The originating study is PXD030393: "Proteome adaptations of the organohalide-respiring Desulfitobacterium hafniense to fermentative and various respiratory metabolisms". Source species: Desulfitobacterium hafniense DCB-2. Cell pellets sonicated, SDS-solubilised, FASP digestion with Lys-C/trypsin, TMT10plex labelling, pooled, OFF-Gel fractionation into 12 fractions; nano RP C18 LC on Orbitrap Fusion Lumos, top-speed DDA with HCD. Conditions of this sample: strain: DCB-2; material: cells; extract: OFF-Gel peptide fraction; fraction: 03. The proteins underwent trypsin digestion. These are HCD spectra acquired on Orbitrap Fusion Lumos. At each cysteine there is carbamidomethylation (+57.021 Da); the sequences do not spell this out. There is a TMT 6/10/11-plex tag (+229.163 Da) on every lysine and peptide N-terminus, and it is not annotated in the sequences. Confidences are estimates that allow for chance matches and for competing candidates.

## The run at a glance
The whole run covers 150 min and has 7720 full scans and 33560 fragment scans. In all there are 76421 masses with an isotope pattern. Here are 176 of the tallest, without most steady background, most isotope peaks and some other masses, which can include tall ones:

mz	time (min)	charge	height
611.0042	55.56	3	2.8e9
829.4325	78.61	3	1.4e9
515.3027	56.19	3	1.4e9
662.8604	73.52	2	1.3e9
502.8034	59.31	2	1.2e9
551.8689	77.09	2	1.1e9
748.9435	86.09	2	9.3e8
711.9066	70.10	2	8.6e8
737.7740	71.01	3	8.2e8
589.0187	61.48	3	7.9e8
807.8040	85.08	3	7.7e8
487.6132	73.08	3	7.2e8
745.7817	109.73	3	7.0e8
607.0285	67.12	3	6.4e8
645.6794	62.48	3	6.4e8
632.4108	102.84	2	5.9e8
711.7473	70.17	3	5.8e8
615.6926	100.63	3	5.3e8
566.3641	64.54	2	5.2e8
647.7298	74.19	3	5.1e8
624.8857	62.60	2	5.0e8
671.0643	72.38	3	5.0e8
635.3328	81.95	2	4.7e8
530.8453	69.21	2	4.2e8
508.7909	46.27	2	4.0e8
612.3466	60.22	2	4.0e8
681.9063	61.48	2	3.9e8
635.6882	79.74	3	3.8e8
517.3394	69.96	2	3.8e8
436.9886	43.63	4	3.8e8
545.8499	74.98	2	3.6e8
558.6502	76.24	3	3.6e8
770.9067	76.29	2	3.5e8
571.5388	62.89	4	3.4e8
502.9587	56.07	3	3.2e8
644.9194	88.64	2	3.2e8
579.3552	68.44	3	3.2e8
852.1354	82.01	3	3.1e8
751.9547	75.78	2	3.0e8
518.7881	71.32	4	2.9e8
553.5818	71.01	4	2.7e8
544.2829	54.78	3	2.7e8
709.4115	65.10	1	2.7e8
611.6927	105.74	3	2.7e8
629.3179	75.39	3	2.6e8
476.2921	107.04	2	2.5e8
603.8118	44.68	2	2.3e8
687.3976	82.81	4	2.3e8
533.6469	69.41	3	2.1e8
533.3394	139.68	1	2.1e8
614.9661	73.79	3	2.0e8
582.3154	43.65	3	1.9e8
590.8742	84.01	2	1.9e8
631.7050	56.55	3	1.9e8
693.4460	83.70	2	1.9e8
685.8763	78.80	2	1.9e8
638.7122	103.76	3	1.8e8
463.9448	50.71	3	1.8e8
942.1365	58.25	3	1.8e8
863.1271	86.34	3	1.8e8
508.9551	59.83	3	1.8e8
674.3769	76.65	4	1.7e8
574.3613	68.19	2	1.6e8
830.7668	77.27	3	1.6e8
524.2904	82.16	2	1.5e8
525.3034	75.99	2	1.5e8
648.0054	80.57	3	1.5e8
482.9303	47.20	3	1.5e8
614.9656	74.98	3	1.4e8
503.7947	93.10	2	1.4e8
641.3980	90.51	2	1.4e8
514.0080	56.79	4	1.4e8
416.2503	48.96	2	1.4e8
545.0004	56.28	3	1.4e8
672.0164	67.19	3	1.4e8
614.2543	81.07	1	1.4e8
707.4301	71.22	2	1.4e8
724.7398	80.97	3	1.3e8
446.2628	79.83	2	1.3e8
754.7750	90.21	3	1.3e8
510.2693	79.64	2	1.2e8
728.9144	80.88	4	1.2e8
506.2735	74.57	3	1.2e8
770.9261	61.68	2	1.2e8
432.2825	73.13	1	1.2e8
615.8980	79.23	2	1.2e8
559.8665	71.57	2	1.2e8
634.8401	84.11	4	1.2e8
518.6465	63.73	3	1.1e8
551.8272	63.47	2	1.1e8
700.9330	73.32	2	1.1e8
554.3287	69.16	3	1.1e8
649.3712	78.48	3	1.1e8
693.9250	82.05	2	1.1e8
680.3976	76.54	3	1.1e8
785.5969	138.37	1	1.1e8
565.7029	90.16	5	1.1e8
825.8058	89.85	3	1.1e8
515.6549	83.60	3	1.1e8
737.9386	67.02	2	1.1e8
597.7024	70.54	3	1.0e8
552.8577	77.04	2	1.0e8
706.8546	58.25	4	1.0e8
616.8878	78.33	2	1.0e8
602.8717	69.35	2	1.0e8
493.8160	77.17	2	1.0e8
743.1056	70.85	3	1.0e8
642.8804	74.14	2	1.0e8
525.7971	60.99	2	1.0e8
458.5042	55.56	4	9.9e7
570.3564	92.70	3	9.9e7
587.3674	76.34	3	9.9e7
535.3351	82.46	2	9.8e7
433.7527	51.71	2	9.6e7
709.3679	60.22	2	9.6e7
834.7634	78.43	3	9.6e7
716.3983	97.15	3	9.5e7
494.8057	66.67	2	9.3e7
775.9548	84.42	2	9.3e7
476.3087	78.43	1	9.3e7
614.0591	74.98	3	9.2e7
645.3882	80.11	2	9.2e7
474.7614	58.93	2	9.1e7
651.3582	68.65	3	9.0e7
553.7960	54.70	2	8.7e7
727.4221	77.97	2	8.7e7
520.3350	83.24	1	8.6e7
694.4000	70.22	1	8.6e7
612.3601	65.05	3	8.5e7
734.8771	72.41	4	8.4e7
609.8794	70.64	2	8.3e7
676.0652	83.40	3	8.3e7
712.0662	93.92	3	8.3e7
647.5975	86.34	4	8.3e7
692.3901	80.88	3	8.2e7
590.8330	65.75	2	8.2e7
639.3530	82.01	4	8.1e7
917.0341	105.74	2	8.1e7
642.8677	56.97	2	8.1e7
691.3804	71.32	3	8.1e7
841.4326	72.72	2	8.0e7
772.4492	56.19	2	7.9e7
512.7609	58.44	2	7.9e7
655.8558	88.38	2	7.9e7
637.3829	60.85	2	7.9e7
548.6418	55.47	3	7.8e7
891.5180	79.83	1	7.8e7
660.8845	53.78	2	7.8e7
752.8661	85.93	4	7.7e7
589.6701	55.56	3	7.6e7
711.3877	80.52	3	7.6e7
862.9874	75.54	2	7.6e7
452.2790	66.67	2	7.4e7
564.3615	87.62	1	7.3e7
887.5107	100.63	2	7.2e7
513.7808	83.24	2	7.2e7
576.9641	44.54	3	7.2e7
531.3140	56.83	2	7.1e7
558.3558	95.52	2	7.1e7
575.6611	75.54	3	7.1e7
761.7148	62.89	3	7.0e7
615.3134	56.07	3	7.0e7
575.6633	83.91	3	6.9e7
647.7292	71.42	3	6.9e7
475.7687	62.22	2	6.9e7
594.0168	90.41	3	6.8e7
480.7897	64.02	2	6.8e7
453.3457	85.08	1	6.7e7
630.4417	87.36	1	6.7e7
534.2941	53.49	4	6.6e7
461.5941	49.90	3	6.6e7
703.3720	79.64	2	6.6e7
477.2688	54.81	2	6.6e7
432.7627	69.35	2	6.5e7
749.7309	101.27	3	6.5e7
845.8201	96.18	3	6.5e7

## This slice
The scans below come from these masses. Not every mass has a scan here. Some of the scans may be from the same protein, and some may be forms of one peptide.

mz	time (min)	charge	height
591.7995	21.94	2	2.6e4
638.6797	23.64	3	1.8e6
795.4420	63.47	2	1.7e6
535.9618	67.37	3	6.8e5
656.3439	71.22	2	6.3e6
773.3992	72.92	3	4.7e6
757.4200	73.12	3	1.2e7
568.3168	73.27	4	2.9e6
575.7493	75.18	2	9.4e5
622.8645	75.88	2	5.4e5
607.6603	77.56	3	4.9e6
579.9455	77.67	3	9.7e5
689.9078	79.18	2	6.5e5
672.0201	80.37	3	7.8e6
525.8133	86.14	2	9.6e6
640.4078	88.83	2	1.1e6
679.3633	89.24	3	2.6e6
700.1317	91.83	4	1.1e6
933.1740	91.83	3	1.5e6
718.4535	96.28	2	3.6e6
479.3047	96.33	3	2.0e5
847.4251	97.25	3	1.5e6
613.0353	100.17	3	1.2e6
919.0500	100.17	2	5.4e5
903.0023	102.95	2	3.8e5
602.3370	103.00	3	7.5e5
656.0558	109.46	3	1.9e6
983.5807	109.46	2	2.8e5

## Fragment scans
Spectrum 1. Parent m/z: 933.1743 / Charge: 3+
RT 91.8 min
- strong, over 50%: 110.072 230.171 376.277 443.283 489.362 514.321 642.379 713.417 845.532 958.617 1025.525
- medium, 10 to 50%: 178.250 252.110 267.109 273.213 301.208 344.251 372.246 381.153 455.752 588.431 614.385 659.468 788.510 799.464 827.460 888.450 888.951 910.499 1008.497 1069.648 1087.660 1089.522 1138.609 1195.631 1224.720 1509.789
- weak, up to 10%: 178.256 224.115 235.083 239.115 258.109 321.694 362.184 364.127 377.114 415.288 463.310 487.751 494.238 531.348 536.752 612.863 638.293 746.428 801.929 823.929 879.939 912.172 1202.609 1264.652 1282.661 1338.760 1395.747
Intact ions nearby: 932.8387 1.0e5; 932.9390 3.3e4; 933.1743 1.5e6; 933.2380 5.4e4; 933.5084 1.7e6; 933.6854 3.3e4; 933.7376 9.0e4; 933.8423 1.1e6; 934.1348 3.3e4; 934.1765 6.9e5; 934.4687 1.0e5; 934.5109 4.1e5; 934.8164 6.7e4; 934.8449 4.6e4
Proposed sequence: AAAAQANM[+15.9949]DIGSLNHEIGEAVIK (prob. 99%)
From: Aspartate ammonia-lyase (Dhaf_4355, B8FVF8)
Identified fragments:
- 376.277: y1
- 489.362: y2
- 588.431: y3
- 659.468: y4
- 788.510: y5
- 845.532: y6
- 958.617: y7
- 1087.660: y8
- 1224.720: y9
- 612.863: y9 2+
- 1338.760: y10
- 301.208: b1
- 372.246: b2
- 443.283: b3
- 514.321: b4
- 642.379: b5
- 713.417: b6
- 827.460: b7
- 1089.522: b9
- 1202.609: b10
- 1069.648: y8-H2O
- 910.499: b8-CH4SO
- 1025.525: b9-CH4SO
- 1138.609: b10-CH4SO
- 1195.631: b11-CH4SO
- 1282.661: b12-CH4SO
- 1395.747: b13-CH4SO
- 1509.789: b14-CH4SO
- 273.213: a1
- 344.251: a2
- 415.288: a3
- 614.385: a5
- 799.464: a7
- 224.115: NH-CO internal
- 239.115: HE-CO internal
- 252.110: NH internal
- 258.109: GEA internal
- 267.109: HE internal
- 377.114: NM[+15.9949]D internal
- 381.153: NHE internal
- 494.238: LNHE internal
- 110.072: Imm-H
- 230.171: intact tag

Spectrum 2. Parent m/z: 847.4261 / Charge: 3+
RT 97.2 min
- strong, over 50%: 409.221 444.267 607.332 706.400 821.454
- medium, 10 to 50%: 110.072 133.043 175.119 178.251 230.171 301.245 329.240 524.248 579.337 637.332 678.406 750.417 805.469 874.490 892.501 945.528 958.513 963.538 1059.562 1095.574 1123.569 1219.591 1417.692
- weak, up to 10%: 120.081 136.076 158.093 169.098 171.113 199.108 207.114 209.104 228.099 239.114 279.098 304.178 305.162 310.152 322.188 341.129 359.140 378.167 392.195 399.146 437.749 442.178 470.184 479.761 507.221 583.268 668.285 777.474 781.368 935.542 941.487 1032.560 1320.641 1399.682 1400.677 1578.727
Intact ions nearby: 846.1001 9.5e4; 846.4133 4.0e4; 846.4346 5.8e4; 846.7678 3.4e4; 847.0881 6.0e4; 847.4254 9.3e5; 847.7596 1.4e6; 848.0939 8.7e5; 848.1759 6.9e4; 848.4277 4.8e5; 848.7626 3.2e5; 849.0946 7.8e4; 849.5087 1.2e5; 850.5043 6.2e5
Proposed sequence: VDYVVSACPTCTHALIDSFR (prob. 99%)
From: 4Fe-4S ferredoxin-type domain-containing protein (Dhaf_3083, B8G045)
Identified fragments:
- 175.119: y1
- 322.188: y2
- 409.221: y3
- 524.248: y4
- 637.332: y5
- 750.417: y6
- 821.454: y7
- 958.513: y8
- 479.761: y8 2+
- 1059.562: y9
- 1219.591: y10
- 1320.641: y11
- 1417.692: y12
- 329.240: b1
- 444.267: b2
- 607.332: b3
- 706.400: b4
- 805.469: b5
- 892.501: b6
- 963.538: b7
- 1123.569: b8
- 158.093: y1-NH3
- 304.178: y2-H2O
- 305.162: y2-NH3
- 392.195: y3-NH3
- 507.221: y4-NH3
- 941.487: y8-NH3
- 1399.682: y12-H2O
- 1400.677: y12-NH3
- 874.490: b6-H2O
- 945.528: b7-H2O
- 301.245: a1
- 579.337: a3
- 678.406: a4
- 777.474: a5
- 935.542: a7
- 1095.574: a8
- 171.113: PT-CO internal
- 199.108: PT internal
- 209.104: HA internal
- 239.114: TH internal
- 279.098: DY internal
- 310.152: THA internal
- 341.129: CPT-H2O internal
- 359.140: CPT internal
- 378.167: DYV internal
- 399.146: CTH internal
- 470.184: CTHA internal
- 668.285: PTCTHA internal
- 110.072: Imm-H
- 120.081: Imm-F
- 133.043: Imm-C(cam)
- 136.076: Imm-Y
- 230.171: intact tag

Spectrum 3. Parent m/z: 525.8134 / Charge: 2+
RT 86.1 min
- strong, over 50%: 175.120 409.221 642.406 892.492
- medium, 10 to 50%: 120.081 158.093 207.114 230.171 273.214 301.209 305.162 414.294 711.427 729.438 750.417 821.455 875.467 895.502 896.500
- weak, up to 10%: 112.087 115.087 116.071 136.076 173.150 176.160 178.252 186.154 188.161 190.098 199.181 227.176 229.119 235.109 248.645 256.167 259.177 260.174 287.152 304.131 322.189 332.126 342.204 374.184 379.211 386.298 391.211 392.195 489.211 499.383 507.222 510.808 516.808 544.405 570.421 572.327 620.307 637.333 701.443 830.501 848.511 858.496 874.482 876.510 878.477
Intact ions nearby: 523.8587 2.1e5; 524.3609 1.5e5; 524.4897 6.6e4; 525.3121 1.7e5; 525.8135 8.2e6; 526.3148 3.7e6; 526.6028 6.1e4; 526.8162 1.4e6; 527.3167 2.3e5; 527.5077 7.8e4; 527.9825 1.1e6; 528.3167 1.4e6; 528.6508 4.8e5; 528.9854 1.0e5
Relative to scan 2, this peptide measures about 1489.64 Da lighter. Shared peaks include that scan's y1, y2, y3, y5 and y6.
Proposed sequence: ALIDSFR (prob. 95%)
From: 4Fe-4S ferredoxin-type domain-containing protein (Dhaf_3083, B8G045)
Identified fragments:
- 175.120: y1
- 322.189: y2
- 409.221: y3
- 637.333: y5
- 750.417: y6
- 301.209: b1
- 414.294: b2
- 642.406: b4
- 729.438: b5
- 876.510: b6
- 158.093: y1-NH3
- 305.162: y2-NH3
- 391.211: y3-H2O
- 392.195: y3-NH3
- 507.222: y4-NH3
- 620.307: y5-NH3
- 711.427: b5-H2O
- 858.496: b6-H2O
- 273.214: a1
- 386.298: a2
- 499.383: a3
- 701.443: a5
- 848.511: a6
- 516.808: prec-H2O 2+
- 199.181: LI-CO internal
- 207.114: SF-CO internal
- 227.176: LI internal
- 229.119: ID internal
- 235.109: SF internal
- 342.204: LID internal
- 112.087: Imm-R-NH3
- 120.081: Imm-F
- 230.171: intact tag

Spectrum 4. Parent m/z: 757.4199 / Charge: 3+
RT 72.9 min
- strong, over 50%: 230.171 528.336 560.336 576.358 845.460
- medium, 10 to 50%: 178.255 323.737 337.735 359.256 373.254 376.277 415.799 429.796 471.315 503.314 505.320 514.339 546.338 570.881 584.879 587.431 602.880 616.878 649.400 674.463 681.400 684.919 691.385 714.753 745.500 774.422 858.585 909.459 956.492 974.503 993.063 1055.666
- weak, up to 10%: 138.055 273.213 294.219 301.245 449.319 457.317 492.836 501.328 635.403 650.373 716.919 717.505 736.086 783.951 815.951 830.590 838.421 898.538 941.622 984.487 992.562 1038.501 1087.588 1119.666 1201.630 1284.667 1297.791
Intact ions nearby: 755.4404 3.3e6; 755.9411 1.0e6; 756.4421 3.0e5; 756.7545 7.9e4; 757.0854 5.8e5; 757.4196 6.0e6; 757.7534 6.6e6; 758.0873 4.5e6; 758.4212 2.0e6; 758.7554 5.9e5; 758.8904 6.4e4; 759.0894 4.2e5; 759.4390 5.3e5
Proposed sequence: KSAIM[+15.9949]NIEAM[+15.9949]DAEK (prob. 99%)
From: 4Fe-4S ferredoxin-type domain-containing protein (Dhaf_3083, B8G045)
Identified fragments:
- 376.277: y1
- 505.320: y2
- 576.358: y3
- 691.385: y4
- 838.421: y5
- 909.459: y6
- 1038.501: y7
- 587.431: b1
- 294.219: b1 2+
- 674.463: b2
- 337.735: b2 2+
- 745.500: b3
- 373.254: b3 2+
- 858.585: b4
- 429.796: b4 2+
- 503.314: b5 2+
- 1119.666: b6
- 560.336: b6 2+
- 616.878: b7 2+
- 681.400: b8 2+
- 716.919: b9 2+
- 774.422: y5-CH4SO
- 845.460: y6-CH4SO
- 974.503: y7-CH4SO
- 1087.588: y8-CH4SO
- 1201.630: y9-CH4SO
- 941.622: b5-CH4SO
- 1055.666: b6-CH4SO
- 1297.791: b8-CH4SO
- 717.505: a3
- 830.590: a4
- 736.086: prec-CH4SO 3+
- 230.171: intact tag

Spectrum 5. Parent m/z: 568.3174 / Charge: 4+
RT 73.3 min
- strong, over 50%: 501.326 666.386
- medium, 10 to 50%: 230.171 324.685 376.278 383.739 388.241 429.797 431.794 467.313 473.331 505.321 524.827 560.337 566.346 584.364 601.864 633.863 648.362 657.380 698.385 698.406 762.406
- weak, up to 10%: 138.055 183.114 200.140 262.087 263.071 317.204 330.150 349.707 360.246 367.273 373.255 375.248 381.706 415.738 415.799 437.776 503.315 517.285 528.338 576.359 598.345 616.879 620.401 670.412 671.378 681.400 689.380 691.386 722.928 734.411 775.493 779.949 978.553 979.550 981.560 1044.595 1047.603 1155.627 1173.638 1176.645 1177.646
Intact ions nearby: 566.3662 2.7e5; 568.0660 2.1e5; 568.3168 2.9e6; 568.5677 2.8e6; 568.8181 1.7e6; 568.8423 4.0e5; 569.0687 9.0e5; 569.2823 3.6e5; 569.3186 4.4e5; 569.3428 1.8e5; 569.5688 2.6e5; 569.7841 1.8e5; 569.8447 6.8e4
Same neutral mass as scan 4, at another charge and at about the same time. Recurring here: scan 4's b5 2+, b6 2+, b7 2+, b8 2+, y1, y2, y3 and y4.
Proposed sequence: KSAIM[+15.9949]NIEAM[+15.9949]DAEK (prob. 90%)
From: 4Fe-4S ferredoxin-type domain-containing protein (Dhaf_3083, B8G045)
Identified fragments:
- 376.278: y1
- 505.321: y2
- 576.359: y3
- 691.386: y4
- 373.255: b3 2+
- 429.797: b4 2+
- 503.315: b5 2+
- 560.337: b6 2+
- 616.879: b7 2+
- 681.400: b8 2+
- 230.171: intact tag

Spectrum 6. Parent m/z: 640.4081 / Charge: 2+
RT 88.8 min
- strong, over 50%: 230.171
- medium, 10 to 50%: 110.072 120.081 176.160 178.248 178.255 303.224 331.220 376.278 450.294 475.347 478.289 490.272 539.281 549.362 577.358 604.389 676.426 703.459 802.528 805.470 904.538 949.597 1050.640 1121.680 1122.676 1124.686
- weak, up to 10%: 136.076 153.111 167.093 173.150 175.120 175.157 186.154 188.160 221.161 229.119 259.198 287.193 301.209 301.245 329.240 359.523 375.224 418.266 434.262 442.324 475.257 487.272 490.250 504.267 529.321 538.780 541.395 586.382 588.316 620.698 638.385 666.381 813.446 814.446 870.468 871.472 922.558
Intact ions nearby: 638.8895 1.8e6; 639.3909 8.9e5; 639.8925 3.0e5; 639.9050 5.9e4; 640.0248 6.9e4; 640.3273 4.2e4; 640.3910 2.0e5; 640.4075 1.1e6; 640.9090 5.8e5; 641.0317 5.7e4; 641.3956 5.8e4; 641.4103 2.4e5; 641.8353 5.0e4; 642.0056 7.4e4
Proposed sequence: TFVVEVK (prob. 99%)
From: Transcription termination/antitermination protein NusA (nusA, B8FR09)
Identified fragments:
- 376.278: y1
- 475.347: y2
- 604.389: y3
- 703.459: y4
- 802.528: y5
- 949.597: y6
- 331.220: b1
- 478.289: b2
- 577.358: b3
- 676.426: b4
- 805.470: b5
- 904.538: b6
- 586.382: y3-H2O
- 303.224: a1
- 450.294: a2
- 549.362: a3
- 229.119: VE internal
- 475.257: FVVE internal
- 120.081: Imm-F
- 230.171: intact tag

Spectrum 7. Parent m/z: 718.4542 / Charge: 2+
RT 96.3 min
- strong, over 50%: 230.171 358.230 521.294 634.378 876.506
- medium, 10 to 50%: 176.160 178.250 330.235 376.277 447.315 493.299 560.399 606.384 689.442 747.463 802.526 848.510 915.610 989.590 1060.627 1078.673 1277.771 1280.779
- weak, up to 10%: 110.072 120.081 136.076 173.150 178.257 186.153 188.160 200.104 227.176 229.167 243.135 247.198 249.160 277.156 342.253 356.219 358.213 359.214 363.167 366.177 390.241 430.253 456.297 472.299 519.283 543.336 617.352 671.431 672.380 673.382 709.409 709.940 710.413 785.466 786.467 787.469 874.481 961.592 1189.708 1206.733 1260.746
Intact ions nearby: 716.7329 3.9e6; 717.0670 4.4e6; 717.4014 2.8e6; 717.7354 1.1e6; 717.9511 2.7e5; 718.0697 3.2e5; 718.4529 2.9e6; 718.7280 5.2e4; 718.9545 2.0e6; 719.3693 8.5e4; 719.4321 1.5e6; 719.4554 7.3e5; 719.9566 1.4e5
Proposed sequence: QYIIELAK (prob. 99%)
From: 4Fe-4S ferredoxin-type domain-containing protein (Dhaf_3083, B8G045)
Identified fragments:
- 376.277: y1
- 447.315: y2
- 560.399: y3
- 689.442: y4
- 802.526: y5
- 915.610: y6
- 1078.673: y7
- 358.230: b1
- 521.294: b2
- 634.378: b3
- 747.463: b4
- 876.506: b5
- 989.590: b6
- 1060.627: b7
- 671.431: y4-H2O
- 617.352: b3-NH3
- 330.235: a1
- 493.299: a2
- 606.384: a3
- 848.510: a5
- 961.592: a6
- 709.940: prec-NH3 2+
- 227.176: II internal
- 243.135: IE internal
- 249.160: YI-CO internal
- 277.156: YI internal
- 356.219: IIE internal
- 390.241: YII internal
- 519.283: YIIE internal
- 136.076: Imm-Y
- 230.171: intact tag

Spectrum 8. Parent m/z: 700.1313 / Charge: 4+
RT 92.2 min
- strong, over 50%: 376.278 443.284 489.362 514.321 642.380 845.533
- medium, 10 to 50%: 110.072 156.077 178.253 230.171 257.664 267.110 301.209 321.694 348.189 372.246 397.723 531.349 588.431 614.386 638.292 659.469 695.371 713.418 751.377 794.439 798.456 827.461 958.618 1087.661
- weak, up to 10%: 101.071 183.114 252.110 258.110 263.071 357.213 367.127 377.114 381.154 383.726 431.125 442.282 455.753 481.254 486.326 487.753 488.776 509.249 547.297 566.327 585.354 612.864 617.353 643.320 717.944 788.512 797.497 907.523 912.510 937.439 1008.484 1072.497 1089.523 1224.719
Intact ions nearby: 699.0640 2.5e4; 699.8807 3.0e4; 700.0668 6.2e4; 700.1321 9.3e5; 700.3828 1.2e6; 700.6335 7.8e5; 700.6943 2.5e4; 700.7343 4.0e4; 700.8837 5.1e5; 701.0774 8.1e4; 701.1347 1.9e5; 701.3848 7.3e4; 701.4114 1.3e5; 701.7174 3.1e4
Same neutral mass as scan 1, in a different charge state and at about the same time. Shared peaks include that scan's y3, y4, y5, y6, y7, y8, y9 and y9 2+.
Proposed sequence: AAAAQANM[+15.9949]DIGSLNHEIGEAVIK (prob. 99%)
From: Aspartate ammonia-lyase (Dhaf_4355, B8FVF8)
Identified fragments:
- 376.278: y1
- 489.362: y2
- 588.431: y3
- 659.469: y4
- 788.512: y5
- 845.533: y6
- 958.618: y7
- 1087.661: y8
- 1224.719: y9
- 612.864: y9 2+
- 798.456: y13 2+
- 912.510: y15 2+
- 301.209: b1
- 372.246: b2
- 443.284: b3
- 514.321: b4
- 642.380: b5
- 713.418: b6
- 827.461: b7
- 1089.523: b9
- 1072.497: b9-NH3
- 486.326: a4
- 614.386: a5
- 252.110: NH internal
- 258.110: GEA internal
- 263.071: M[+15.9949]D internal
- 267.110: HE internal
- 377.114: NM[+15.9949]D internal
- 381.154: NHE internal
- 101.071: Imm-Q
- 110.072: Imm-H
- 230.171: intact tag

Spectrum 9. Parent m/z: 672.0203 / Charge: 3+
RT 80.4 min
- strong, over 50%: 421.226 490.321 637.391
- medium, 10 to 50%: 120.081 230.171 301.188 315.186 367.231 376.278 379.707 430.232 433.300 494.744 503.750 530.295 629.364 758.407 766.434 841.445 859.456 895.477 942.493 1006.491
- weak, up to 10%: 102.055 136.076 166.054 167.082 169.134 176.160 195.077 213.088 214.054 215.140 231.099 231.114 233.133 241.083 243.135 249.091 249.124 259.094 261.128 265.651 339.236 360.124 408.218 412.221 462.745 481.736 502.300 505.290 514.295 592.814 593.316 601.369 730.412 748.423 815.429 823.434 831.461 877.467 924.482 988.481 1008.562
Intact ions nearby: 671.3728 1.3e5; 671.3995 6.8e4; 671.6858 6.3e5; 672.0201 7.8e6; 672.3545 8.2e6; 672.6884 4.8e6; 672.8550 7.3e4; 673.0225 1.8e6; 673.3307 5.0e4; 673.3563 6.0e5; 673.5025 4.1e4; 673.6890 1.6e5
Proposed sequence: HYVETM[+15.9949]IEEFGGK (prob. 99%)
From: DNA ligase (ligA, B8FP44)
Identified fragments:
- 376.278: y1
- 433.300: y2
- 490.321: y3
- 637.391: y4
- 766.434: y5
- 895.477: y6
- 1008.562: y7
- 367.231: b1
- 530.295: b2
- 265.651: b2 2+
- 629.364: b3
- 315.186: b3 2+
- 758.407: b4
- 379.707: b4 2+
- 859.456: b5
- 430.232: b5 2+
- 1006.491: b6
- 503.750: b6 2+
- 748.423: y5-H2O
- 877.467: y6-H2O
- 841.445: b5-H2O
- 421.226: b5-H2O 2+
- 942.493: b6-CH4SO
- 988.481: b6-H2O
- 494.744: b6-H2O 2+
- 339.236: a1
- 502.300: a2
- 601.369: a3
- 730.412: a4
- 831.461: a5
- 213.088: ET-H2O internal
- 215.140: IE-CO internal
- 231.099: ET internal
- 233.133: M[+15.9949]I-CO internal
- 241.083: EE-H2O internal
- 243.135: IE internal
- 249.091: TM[+15.9949] internal
- 259.094: EE internal
- 261.128: M[+15.9949]I internal
- 102.055: Imm-E
- 120.081: Imm-F
- 136.076: Imm-Y
- 230.171: intact tag

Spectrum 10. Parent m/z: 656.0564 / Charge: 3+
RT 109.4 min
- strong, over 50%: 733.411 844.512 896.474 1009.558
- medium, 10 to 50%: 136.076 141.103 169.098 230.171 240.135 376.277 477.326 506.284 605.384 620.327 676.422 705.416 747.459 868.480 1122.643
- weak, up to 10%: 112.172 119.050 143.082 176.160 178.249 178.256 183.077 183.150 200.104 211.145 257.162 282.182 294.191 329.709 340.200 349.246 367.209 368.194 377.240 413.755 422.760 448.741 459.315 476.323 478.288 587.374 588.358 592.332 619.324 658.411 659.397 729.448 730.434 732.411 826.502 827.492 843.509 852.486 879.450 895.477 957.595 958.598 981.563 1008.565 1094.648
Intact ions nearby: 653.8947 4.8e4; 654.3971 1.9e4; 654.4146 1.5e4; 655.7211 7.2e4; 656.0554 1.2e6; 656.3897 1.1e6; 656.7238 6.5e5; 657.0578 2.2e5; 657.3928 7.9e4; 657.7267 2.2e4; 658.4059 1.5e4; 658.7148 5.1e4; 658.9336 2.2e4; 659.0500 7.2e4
Proposed sequence: FENLYLLPAAQTK (prob. 99%)
From: Septum site-determining protein MinD (Dhaf_4346, B8FUT1)
Identified fragments:
- 376.277: y1
- 477.326: y2
- 605.384: y3
- 676.422: y4
- 747.459: y5
- 844.512: y6
- 422.760: y6 2+
- 957.595: y7
- 377.240: b1
- 506.284: b2
- 620.327: b3
- 733.411: b4
- 896.474: b5
- 1009.558: b6
- 1122.643: b7
- 459.315: y2-H2O
- 587.374: y3-H2O
- 588.358: y3-NH3
- 294.191: y3-H2O 2+
- 658.411: y4-H2O
- 659.397: y4-NH3
- 329.709: y4-H2O 2+
- 729.448: y5-H2O
- 730.434: y5-NH3
- 826.502: y6-H2O
- 827.492: y6-NH3
- 413.755: y6-H2O 2+
- 879.450: b5-NH3
- 349.246: a1
- 478.288: a2
- 592.332: a3
- 705.416: a4
- 868.480: a5
- 981.563: a6
- 1094.648: a7
- 141.103: PA-CO internal
- 143.082: AA internal
- 169.098: PA internal
- 183.150: LP-CO internal
- 200.104: AQ internal
- 211.145: LP internal
- 240.135: PAA internal
- 282.182: LPA internal
- 368.194: PAAQ internal
- 136.076: Imm-Y
- 230.171: intact tag
- 958.598: y7 iso1

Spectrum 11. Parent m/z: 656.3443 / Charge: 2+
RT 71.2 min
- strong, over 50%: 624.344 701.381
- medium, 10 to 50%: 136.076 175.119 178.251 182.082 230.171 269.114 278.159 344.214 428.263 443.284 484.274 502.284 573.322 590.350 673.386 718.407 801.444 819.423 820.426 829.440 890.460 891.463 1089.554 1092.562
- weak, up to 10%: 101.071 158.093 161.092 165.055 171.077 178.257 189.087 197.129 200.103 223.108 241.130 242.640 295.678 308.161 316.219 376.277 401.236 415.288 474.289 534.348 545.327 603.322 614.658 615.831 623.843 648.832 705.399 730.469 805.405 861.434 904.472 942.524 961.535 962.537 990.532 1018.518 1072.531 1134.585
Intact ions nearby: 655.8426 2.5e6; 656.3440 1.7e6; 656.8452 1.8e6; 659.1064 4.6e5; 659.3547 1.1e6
Proposed sequence: NGTAQQLTSY (prob. 99%)
From: 4Fe-4S ferredoxin-type domain-containing protein (Dhaf_3083, B8G045)
Identified fragments:
- 182.082: y1
- 269.114: y2
- 344.214: b1
- 401.236: b2
- 502.284: b3
- 573.322: b4
- 701.381: b5
- 829.440: b6
- 942.524: b7
- 484.274: b3-H2O
- 316.219: a1
- 474.289: a3
- 545.327: a4
- 673.386: a5
- 801.444: a6
- 101.071: Imm-Q
- 136.076: Imm-Y
- 230.171: intact tag

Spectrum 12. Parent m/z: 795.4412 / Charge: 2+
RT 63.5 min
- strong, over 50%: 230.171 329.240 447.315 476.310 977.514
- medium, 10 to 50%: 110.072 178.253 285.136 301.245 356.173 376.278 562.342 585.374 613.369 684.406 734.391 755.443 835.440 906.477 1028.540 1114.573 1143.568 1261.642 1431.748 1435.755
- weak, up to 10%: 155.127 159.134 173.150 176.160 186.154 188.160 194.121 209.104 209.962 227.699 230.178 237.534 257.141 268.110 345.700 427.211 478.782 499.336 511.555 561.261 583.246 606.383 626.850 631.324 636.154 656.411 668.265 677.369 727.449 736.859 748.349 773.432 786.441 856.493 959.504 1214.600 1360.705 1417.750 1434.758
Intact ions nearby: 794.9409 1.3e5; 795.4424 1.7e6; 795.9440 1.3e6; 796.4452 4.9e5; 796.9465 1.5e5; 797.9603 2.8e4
Proposed sequence: VFHAATGDDAK (prob. 99%)
From: 4Fe-4S ferredoxin-type domain-containing protein (Dhaf_3083, B8G045)
Identified fragments:
- 376.278: y1
- 447.315: y2
- 562.342: y3
- 677.369: y4
- 734.391: y5
- 835.440: y6
- 906.477: y7
- 977.514: y8
- 1114.573: y9
- 1261.642: y10
- 631.324: y10 2+
- 329.240: b1
- 476.310: b2
- 613.369: b3
- 684.406: b4
- 755.443: b5
- 856.493: b6
- 1028.540: b8
- 1143.568: b9
- 1214.600: b10
- 959.504: y8-H2O
- 301.245: a1
- 585.374: a3
- 656.411: a4
- 727.449: a5
- 786.441: prec-H2O 2+
- 209.104: HA internal
- 257.141: FH-CO internal
- 285.136: FH internal
- 356.173: FHA internal
- 427.211: FHAA internal
- 110.072: Imm-H
- 230.171: intact tag

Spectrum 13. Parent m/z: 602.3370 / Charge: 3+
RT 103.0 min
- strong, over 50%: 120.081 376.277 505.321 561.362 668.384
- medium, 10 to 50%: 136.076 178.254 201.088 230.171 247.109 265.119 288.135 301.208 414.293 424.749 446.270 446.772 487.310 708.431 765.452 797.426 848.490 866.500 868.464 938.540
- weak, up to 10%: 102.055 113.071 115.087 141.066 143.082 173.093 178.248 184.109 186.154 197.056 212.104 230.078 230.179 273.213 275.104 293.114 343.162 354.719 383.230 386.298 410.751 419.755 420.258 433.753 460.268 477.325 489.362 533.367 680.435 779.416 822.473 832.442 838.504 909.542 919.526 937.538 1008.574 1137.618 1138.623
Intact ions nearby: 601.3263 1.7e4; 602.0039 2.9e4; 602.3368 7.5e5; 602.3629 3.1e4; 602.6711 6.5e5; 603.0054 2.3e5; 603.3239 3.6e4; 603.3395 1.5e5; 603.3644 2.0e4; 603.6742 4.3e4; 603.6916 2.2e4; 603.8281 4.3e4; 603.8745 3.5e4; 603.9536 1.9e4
Proposed sequence: ALFFGTAAEYEK (prob. 99%)
From: 4Fe-4S ferredoxin iron-sulfur binding domain protein (Dhaf_3155, B8G1C5)
Identified fragments:
- 376.277: y1
- 505.321: y2
- 668.384: y3
- 797.426: y4
- 868.464: y5
- 301.208: b1
- 414.293: b2
- 561.362: b3
- 708.431: b4
- 765.452: b5
- 866.500: b6
- 937.538: b7
- 1008.574: b8
- 1137.618: b9
- 487.310: y2-H2O
- 779.416: y4-H2O
- 848.490: b6-H2O
- 919.526: b7-H2O
- 273.213: a1
- 386.298: a2
- 533.367: a3
- 680.435: a4
- 838.504: a6
- 909.542: a7
- 115.087: AA-CO internal
- 143.082: AA internal
- 173.093: TA internal
- 201.088: AE internal
- 265.119: EY-CO internal
- 275.104: EY-H2O internal
- 293.114: EY internal
- 102.055: Imm-E
- 120.081: Imm-F
- 136.076: Imm-Y
- 230.171: intact tag
- 1138.623: b9 iso1

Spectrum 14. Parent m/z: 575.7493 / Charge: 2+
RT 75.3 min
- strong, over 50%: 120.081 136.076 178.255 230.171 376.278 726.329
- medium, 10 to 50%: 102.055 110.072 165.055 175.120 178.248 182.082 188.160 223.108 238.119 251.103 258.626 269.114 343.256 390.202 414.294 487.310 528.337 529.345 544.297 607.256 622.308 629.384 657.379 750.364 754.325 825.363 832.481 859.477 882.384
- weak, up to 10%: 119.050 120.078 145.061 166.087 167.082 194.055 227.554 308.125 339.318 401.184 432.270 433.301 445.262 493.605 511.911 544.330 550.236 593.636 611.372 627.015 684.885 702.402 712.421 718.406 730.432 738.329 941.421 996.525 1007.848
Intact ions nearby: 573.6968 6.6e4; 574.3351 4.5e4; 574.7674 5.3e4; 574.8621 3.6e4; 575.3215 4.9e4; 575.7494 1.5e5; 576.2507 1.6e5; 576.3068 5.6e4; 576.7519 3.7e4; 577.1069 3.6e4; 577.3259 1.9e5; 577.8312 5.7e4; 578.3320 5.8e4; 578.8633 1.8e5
Proposed sequence: CCGFAGSY (prob. 99%)
From: 4Fe-4S ferredoxin-type domain-containing protein (Dhaf_3083, B8G045)
Identified fragments:
- 182.082: y1
- 269.114: y2
- 390.202: b1
- 550.236: b2
- 607.256: b3
- 754.325: b4
- 825.363: b5
- 882.384: b6
- 251.103: y2-H2O
- 308.125: y3-H2O
- 726.329: a4
- 120.081: Imm-F
- 136.076: Imm-Y
- 230.171: intact tag

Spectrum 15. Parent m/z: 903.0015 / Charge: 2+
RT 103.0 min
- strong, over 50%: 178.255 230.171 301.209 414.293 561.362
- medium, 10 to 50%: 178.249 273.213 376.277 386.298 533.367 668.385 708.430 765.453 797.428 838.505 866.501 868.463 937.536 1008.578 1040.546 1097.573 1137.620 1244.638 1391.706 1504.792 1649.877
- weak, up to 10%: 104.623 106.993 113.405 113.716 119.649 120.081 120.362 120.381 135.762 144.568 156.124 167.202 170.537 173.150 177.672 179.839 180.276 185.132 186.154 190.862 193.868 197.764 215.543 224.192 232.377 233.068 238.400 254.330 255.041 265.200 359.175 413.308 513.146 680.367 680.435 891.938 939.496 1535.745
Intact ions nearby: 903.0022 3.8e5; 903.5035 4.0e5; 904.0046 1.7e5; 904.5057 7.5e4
The same neutral mass as scan 13, in a different charge state and at about the same time. Recurring here: scan 13's b6, b7, b8, b9, y1, y3, y4 and y5.
Proposed sequence: ALFFGTAAEYEK (prob. 99%)
From: 4Fe-4S ferredoxin iron-sulfur binding domain protein (Dhaf_3155, B8G1C5)
Identified fragments:
- 376.277: y1
- 668.385: y3
- 797.428: y4
- 868.463: y5
- 939.496: y6
- 1040.546: y7
- 1097.573: y8
- 1244.638: y9
- 1391.706: y10
- 1504.792: y11
- 301.209: b1
- 414.293: b2
- 561.362: b3
- 708.430: b4
- 765.453: b5
- 866.501: b6
- 937.536: b7
- 1008.578: b8
- 1137.620: b9
- 273.213: a1
- 386.298: a2
- 533.367: a3
- 680.435: a4
- 838.505: a6
- 120.081: Imm-F
- 230.171: intact tag

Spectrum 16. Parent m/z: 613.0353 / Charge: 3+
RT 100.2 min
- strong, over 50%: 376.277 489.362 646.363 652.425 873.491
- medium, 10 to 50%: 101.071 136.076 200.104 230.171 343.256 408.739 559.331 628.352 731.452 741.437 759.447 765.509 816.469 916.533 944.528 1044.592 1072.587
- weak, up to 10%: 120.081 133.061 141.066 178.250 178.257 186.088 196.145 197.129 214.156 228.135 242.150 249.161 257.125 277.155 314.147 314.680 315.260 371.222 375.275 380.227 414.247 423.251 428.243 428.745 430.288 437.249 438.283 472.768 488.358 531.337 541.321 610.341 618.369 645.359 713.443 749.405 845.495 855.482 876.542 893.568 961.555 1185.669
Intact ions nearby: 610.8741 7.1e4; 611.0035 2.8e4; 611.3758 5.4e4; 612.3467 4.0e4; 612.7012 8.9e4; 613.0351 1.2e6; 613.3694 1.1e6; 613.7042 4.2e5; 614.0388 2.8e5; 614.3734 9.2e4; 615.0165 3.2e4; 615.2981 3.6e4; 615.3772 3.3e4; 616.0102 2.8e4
Proposed sequence: LSESLGGAQIYLK (prob. 99%)
From: Tryptophan synthase beta chain (trpB, B8FVH6)
Identified fragments:
- 376.277: y1
- 489.362: y2
- 652.425: y3
- 765.509: y4
- 893.568: y5
- 343.256: b1
- 430.288: b2
- 559.331: b3
- 646.363: b4
- 759.447: b5
- 816.469: b6
- 873.491: b7
- 944.528: b8
- 1072.587: b9
- 1185.669: b10
- 876.542: y5-NH3
- 541.321: b3-H2O
- 628.352: b4-H2O
- 741.437: b5-H2O
- 855.482: b7-H2O
- 315.260: a1
- 531.337: a3
- 618.369: a4
- 731.452: a5
- 845.495: a7
- 916.533: a8
- 1044.592: a9
- 186.088: GGA internal
- 200.104: AQ internal
- 214.156: QI-CO internal
- 228.135: LGG internal
- 242.150: QI internal
- 249.161: IY-CO internal
- 257.125: GAQ internal
- 277.155: IY internal
- 314.147: GGAQ internal
- 101.071: Imm-Q
- 136.076: Imm-Y
- 230.171: intact tag

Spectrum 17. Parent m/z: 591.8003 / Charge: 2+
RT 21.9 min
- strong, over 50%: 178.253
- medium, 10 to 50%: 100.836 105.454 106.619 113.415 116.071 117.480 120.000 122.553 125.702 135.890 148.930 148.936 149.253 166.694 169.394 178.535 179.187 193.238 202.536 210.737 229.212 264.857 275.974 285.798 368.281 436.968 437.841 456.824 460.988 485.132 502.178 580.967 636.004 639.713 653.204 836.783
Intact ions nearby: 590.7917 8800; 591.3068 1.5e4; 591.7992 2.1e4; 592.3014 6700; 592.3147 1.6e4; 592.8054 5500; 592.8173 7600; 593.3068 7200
Proposed sequence: no peptide assigned

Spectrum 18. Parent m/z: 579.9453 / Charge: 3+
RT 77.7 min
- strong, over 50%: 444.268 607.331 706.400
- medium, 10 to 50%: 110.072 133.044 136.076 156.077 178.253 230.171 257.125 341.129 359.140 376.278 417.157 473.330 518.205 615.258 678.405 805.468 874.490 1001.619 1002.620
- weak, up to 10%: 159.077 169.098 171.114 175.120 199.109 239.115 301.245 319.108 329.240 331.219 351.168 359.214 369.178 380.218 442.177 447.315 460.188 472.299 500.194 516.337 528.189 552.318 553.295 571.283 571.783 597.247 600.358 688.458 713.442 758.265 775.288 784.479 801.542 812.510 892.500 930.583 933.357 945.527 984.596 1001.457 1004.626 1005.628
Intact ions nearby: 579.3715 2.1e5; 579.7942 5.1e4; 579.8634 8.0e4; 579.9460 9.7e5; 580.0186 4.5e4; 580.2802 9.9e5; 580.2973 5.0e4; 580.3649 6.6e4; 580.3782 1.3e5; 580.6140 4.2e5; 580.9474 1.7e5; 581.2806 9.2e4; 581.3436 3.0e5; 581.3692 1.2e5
Relative to scan 2, the neutral mass is about 802.44 Da lighter. Shared peaks include scan 2's b1, b2, b3, b4, b5 and b6. Moved by the same mass: scan 2's y9 to 257.125 (y2 here), y10 to 417.157 (y3 here), y11 to 518.205 (y4 here), y12 to 615.258 (y5 here).
Proposed sequence: VDYVVSACPTCTH (prob. 99%)
From: 4Fe-4S ferredoxin-type domain-containing protein (Dhaf_3083, B8G045)
Identified fragments:
- 156.077: y1
- 257.125: y2
- 417.157: y3
- 518.205: y4
- 615.258: y5
- 775.288: y6
- 933.357: y8
- 329.240: b1
- 444.268: b2
- 607.331: b3
- 706.400: b4
- 805.468: b5
- 892.500: b6
- 239.115: y2-H2O
- 500.194: y4-H2O
- 597.247: y5-H2O
- 874.490: b6-H2O
- 945.527: b7-H2O
- 301.245: a1
- 678.405: a4
- 159.077: SA internal
- 171.114: PT-CO internal
- 199.109: PT internal
- 319.108: SAC internal
- 341.129: CPT-H2O internal
- 359.140: CPT internal
- 460.188: PTCT internal
- 110.072: Imm-H
- 133.044: Imm-C(cam)
- 136.076: Imm-Y
- 230.171: intact tag

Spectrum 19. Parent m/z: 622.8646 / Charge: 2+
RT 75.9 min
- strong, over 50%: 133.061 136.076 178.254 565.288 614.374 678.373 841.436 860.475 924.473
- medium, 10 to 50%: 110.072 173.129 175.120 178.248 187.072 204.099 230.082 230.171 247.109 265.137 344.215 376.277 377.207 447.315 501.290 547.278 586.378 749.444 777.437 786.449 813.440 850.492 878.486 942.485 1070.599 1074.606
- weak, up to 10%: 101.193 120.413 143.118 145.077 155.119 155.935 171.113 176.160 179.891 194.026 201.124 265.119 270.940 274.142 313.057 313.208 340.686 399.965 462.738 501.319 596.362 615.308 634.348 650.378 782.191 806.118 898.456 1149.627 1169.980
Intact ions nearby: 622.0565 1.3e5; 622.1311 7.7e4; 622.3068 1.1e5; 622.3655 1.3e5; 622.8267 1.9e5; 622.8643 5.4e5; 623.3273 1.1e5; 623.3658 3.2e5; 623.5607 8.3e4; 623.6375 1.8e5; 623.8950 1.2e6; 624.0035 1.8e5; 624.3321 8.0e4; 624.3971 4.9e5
Proposed sequence: unidentified

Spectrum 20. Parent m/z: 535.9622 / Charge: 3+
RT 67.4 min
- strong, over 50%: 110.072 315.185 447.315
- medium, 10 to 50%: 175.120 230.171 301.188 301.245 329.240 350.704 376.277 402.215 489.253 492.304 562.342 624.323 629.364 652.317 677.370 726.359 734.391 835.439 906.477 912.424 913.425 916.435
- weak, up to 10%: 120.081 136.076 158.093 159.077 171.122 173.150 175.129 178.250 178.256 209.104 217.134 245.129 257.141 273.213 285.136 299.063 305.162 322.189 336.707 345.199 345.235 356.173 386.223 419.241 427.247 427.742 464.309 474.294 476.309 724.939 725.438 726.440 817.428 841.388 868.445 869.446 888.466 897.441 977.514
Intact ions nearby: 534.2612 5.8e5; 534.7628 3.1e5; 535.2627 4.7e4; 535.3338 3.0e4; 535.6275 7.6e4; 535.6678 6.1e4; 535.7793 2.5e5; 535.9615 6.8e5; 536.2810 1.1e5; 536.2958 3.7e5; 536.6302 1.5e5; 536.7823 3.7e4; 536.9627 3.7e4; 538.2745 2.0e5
Relative to scan 12, this peptide measures about 16.00 Da heavier. The peaks in common include scan 12's y1, y2, y3, y4, y5, y6, y7 and y8. Moved by the same mass: that scan's b3 to 629.364.
Proposed sequence: VFH[+15.9949]AATGDDAK (prob. 65%)
From: 4Fe-4S ferredoxin-type domain-containing protein (Dhaf_3083, B8G045), if the peptide is right
Identified fragments:
- 376.277: y1
- 447.315: y2
- 562.342: y3
- 677.370: y4
- 734.391: y5
- 835.439: y6
- 906.477: y7
- 977.514: y8
- 329.240: b1
- 476.309: b2
- 629.364: b3
- 315.185: b3 2+
- 350.704: b4 2+
- 386.223: b5 2+
- 817.428: y6-H2O
- 888.466: y7-H2O
- 427.742: b6-H2O 2+
- 301.245: a1
- 159.077: TG internal
- 110.072: Imm-H
- 120.081: Imm-F
- 230.171: intact tag

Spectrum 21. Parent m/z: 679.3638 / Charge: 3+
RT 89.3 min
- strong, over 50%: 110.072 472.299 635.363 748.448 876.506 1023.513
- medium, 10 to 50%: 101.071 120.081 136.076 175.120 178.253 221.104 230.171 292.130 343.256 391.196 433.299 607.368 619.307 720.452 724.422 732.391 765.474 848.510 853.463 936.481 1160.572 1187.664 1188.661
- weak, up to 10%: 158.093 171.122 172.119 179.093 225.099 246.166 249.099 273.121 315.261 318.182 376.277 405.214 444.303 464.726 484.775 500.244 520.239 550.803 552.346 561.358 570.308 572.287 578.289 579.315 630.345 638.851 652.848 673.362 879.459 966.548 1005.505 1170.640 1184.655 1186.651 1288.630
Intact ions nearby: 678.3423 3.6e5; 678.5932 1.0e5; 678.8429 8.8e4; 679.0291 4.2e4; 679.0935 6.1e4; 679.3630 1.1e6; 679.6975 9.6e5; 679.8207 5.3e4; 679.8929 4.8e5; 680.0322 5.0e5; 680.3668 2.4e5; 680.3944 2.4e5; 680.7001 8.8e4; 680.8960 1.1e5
Proposed sequence: IEYIQHSGFIVETDR (prob. 99%)
From: Hydrolase (Dhaf_4886, B8G0E4)
Identified fragments:
- 175.120: y1
- 391.196: y3
- 520.239: y4
- 619.307: y5
- 732.391: y6
- 879.459: y7
- 936.481: y8
- 1023.513: y9
- 1160.572: y10
- 1288.630: y11
- 343.256: b1
- 472.299: b2
- 635.363: b3
- 748.448: b4
- 876.506: b5
- 550.803: b7 2+
- 579.315: b8 2+
- 652.848: b9 2+
- 158.093: y1-NH3
- 273.121: y2-NH3
- 1005.505: y9-H2O
- 570.308: b8-H2O 2+
- 315.261: a1
- 444.303: a2
- 607.368: a3
- 720.452: a4
- 848.510: a5
- 673.362: prec-H2O 3+
- 225.099: HS internal
- 292.130: SGF internal
- 318.182: GFI internal
- 405.214: YIQ internal
- 101.071: Imm-Q
- 110.072: Imm-H
- 120.081: Imm-F
- 136.076: Imm-Y
- 230.171: intact tag

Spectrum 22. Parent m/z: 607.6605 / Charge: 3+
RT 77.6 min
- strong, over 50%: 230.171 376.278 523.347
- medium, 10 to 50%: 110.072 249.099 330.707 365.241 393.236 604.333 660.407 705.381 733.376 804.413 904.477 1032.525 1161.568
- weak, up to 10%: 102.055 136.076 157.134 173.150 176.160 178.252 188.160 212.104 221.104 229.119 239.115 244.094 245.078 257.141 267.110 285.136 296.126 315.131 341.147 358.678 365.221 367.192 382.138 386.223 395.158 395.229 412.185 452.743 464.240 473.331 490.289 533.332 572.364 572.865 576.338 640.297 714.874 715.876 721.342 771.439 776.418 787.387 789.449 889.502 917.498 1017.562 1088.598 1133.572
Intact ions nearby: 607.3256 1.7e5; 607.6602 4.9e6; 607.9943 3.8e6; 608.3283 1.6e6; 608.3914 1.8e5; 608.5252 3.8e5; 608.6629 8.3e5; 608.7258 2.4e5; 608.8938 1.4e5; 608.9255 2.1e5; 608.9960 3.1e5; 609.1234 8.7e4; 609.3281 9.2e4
Proposed sequence: YPNEALDEHFK (prob. 99%)
From: 3-demethylubiquinone-9 3-methyltransferase (Dhaf_1593, B8FPB7)
Identified fragments:
- 376.278: y1
- 523.347: y2
- 660.407: y3
- 330.707: y3 2+
- 789.449: y4
- 395.229: y4 2+
- 904.477: y5
- 452.743: y5 2+
- 1017.562: y6
- 1088.598: y7
- 714.874: y10 2+
- 393.236: b1
- 490.289: b2
- 604.333: b3
- 733.376: b4
- 804.413: b5
- 917.498: b6
- 1032.525: b7
- 1161.568: b8
- 771.439: y4-H2O
- 386.223: y4-H2O 2+
- 787.387: b5-NH3
- 365.241: a1
- 576.338: a3
- 705.381: a4
- 776.418: a5
- 889.502: a6
- 1133.572: a8
- 212.104: PN internal
- 229.119: LD internal
- 239.115: EH-CO internal
- 244.094: NE internal
- 245.078: DE internal
- 249.099: EH-H2O internal
- 257.141: HF-CO internal
- 267.110: EH internal
- 285.136: HF internal
- 315.131: NEA internal
- 341.147: PNE internal
- 382.138: DEH internal
- 412.185: PNEA internal
- 640.297: PNEALD internal
- 102.055: Imm-E
- 110.072: Imm-H
- 136.076: Imm-Y
- 230.171: intact tag

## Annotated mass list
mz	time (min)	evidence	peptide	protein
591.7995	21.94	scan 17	unlabelled	-
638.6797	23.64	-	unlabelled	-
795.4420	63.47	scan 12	VFHAATGDDAK	4Fe-4S ferredoxin-type domain-containing protein (B8G045)
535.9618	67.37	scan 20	VFH[+15.9949]AATGDDAK (uncertain)	4Fe-4S ferredoxin-type domain-containing protein (B8G045), if the peptide is right
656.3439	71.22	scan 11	NGTAQQLTSY	4Fe-4S ferredoxin-type domain-containing protein (B8G045)
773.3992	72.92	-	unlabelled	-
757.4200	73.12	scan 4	KSAIM[+15.9949]NIEAM[+15.9949]DAEK	4Fe-4S ferredoxin-type domain-containing protein (B8G045)
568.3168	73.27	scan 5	KSAIM[+15.9949]NIEAM[+15.9949]DAEK	4Fe-4S ferredoxin-type domain-containing protein (B8G045)
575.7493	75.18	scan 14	CCGFAGSY	4Fe-4S ferredoxin-type domain-containing protein (B8G045)
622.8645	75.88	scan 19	unlabelled	-
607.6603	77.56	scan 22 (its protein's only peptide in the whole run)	YPNEALDEHFK	3-demethylubiquinone-9 3-methyltransferase (B8FPB7) (rests on one peptide)
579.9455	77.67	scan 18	VDYVVSACPTCTH	4Fe-4S ferredoxin-type domain-containing protein (B8G045)
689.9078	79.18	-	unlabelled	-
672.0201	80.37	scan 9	HYVETM[+15.9949]IEEFGGK	ligA
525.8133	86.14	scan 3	ALIDSFR	4Fe-4S ferredoxin-type domain-containing protein (B8G045)
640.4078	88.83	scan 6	TFVVEVK	nusA
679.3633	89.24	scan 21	IEYIQHSGFIVETDR	Hydrolase (B8G0E4)
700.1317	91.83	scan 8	AAAAQANM[+15.9949]DIGSLNHEIGEAVIK	Aspartate ammonia-lyase (B8FVF8)
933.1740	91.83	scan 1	AAAAQANM[+15.9949]DIGSLNHEIGEAVIK	Aspartate ammonia-lyase (B8FVF8)
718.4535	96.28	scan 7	QYIIELAK	4Fe-4S ferredoxin-type domain-containing protein (B8G045)
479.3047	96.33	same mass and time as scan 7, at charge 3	QYIIELAK	4Fe-4S ferredoxin-type domain-containing protein (B8G045)
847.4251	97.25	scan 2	VDYVVSACPTCTHALIDSFR	4Fe-4S ferredoxin-type domain-containing protein (B8G045)
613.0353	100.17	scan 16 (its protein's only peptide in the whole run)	LSESLGGAQIYLK	trpB (rests on one peptide)
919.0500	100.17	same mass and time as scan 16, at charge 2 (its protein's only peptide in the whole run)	LSESLGGAQIYLK	trpB (rests on one peptide)
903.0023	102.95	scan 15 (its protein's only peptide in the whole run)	ALFFGTAAEYEK	4Fe-4S ferredoxin iron-sulfur binding domain protein (B8G1C5) (rests on one peptide)
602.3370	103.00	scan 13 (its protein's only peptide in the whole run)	ALFFGTAAEYEK	4Fe-4S ferredoxin iron-sulfur binding domain protein (B8G1C5) (rests on one peptide)
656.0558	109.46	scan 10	FENLYLLPAAQTK	Septum site-determining protein MinD (B8FUT1)
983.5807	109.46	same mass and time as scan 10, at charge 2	FENLYLLPAAQTK	Septum site-determining protein MinD (B8FUT1)

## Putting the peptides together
- Scans 2, 3, 4, 5, 7, 11, 12, 14 and 18: 8 peptides of 4Fe-4S ferredoxin-type domain-containing protein (Dhaf_3083, B8G045). These scans cover residues 79-97, 256-265, 528-561 and 644-651 of its 717 residues. Scan 20 may belong here too.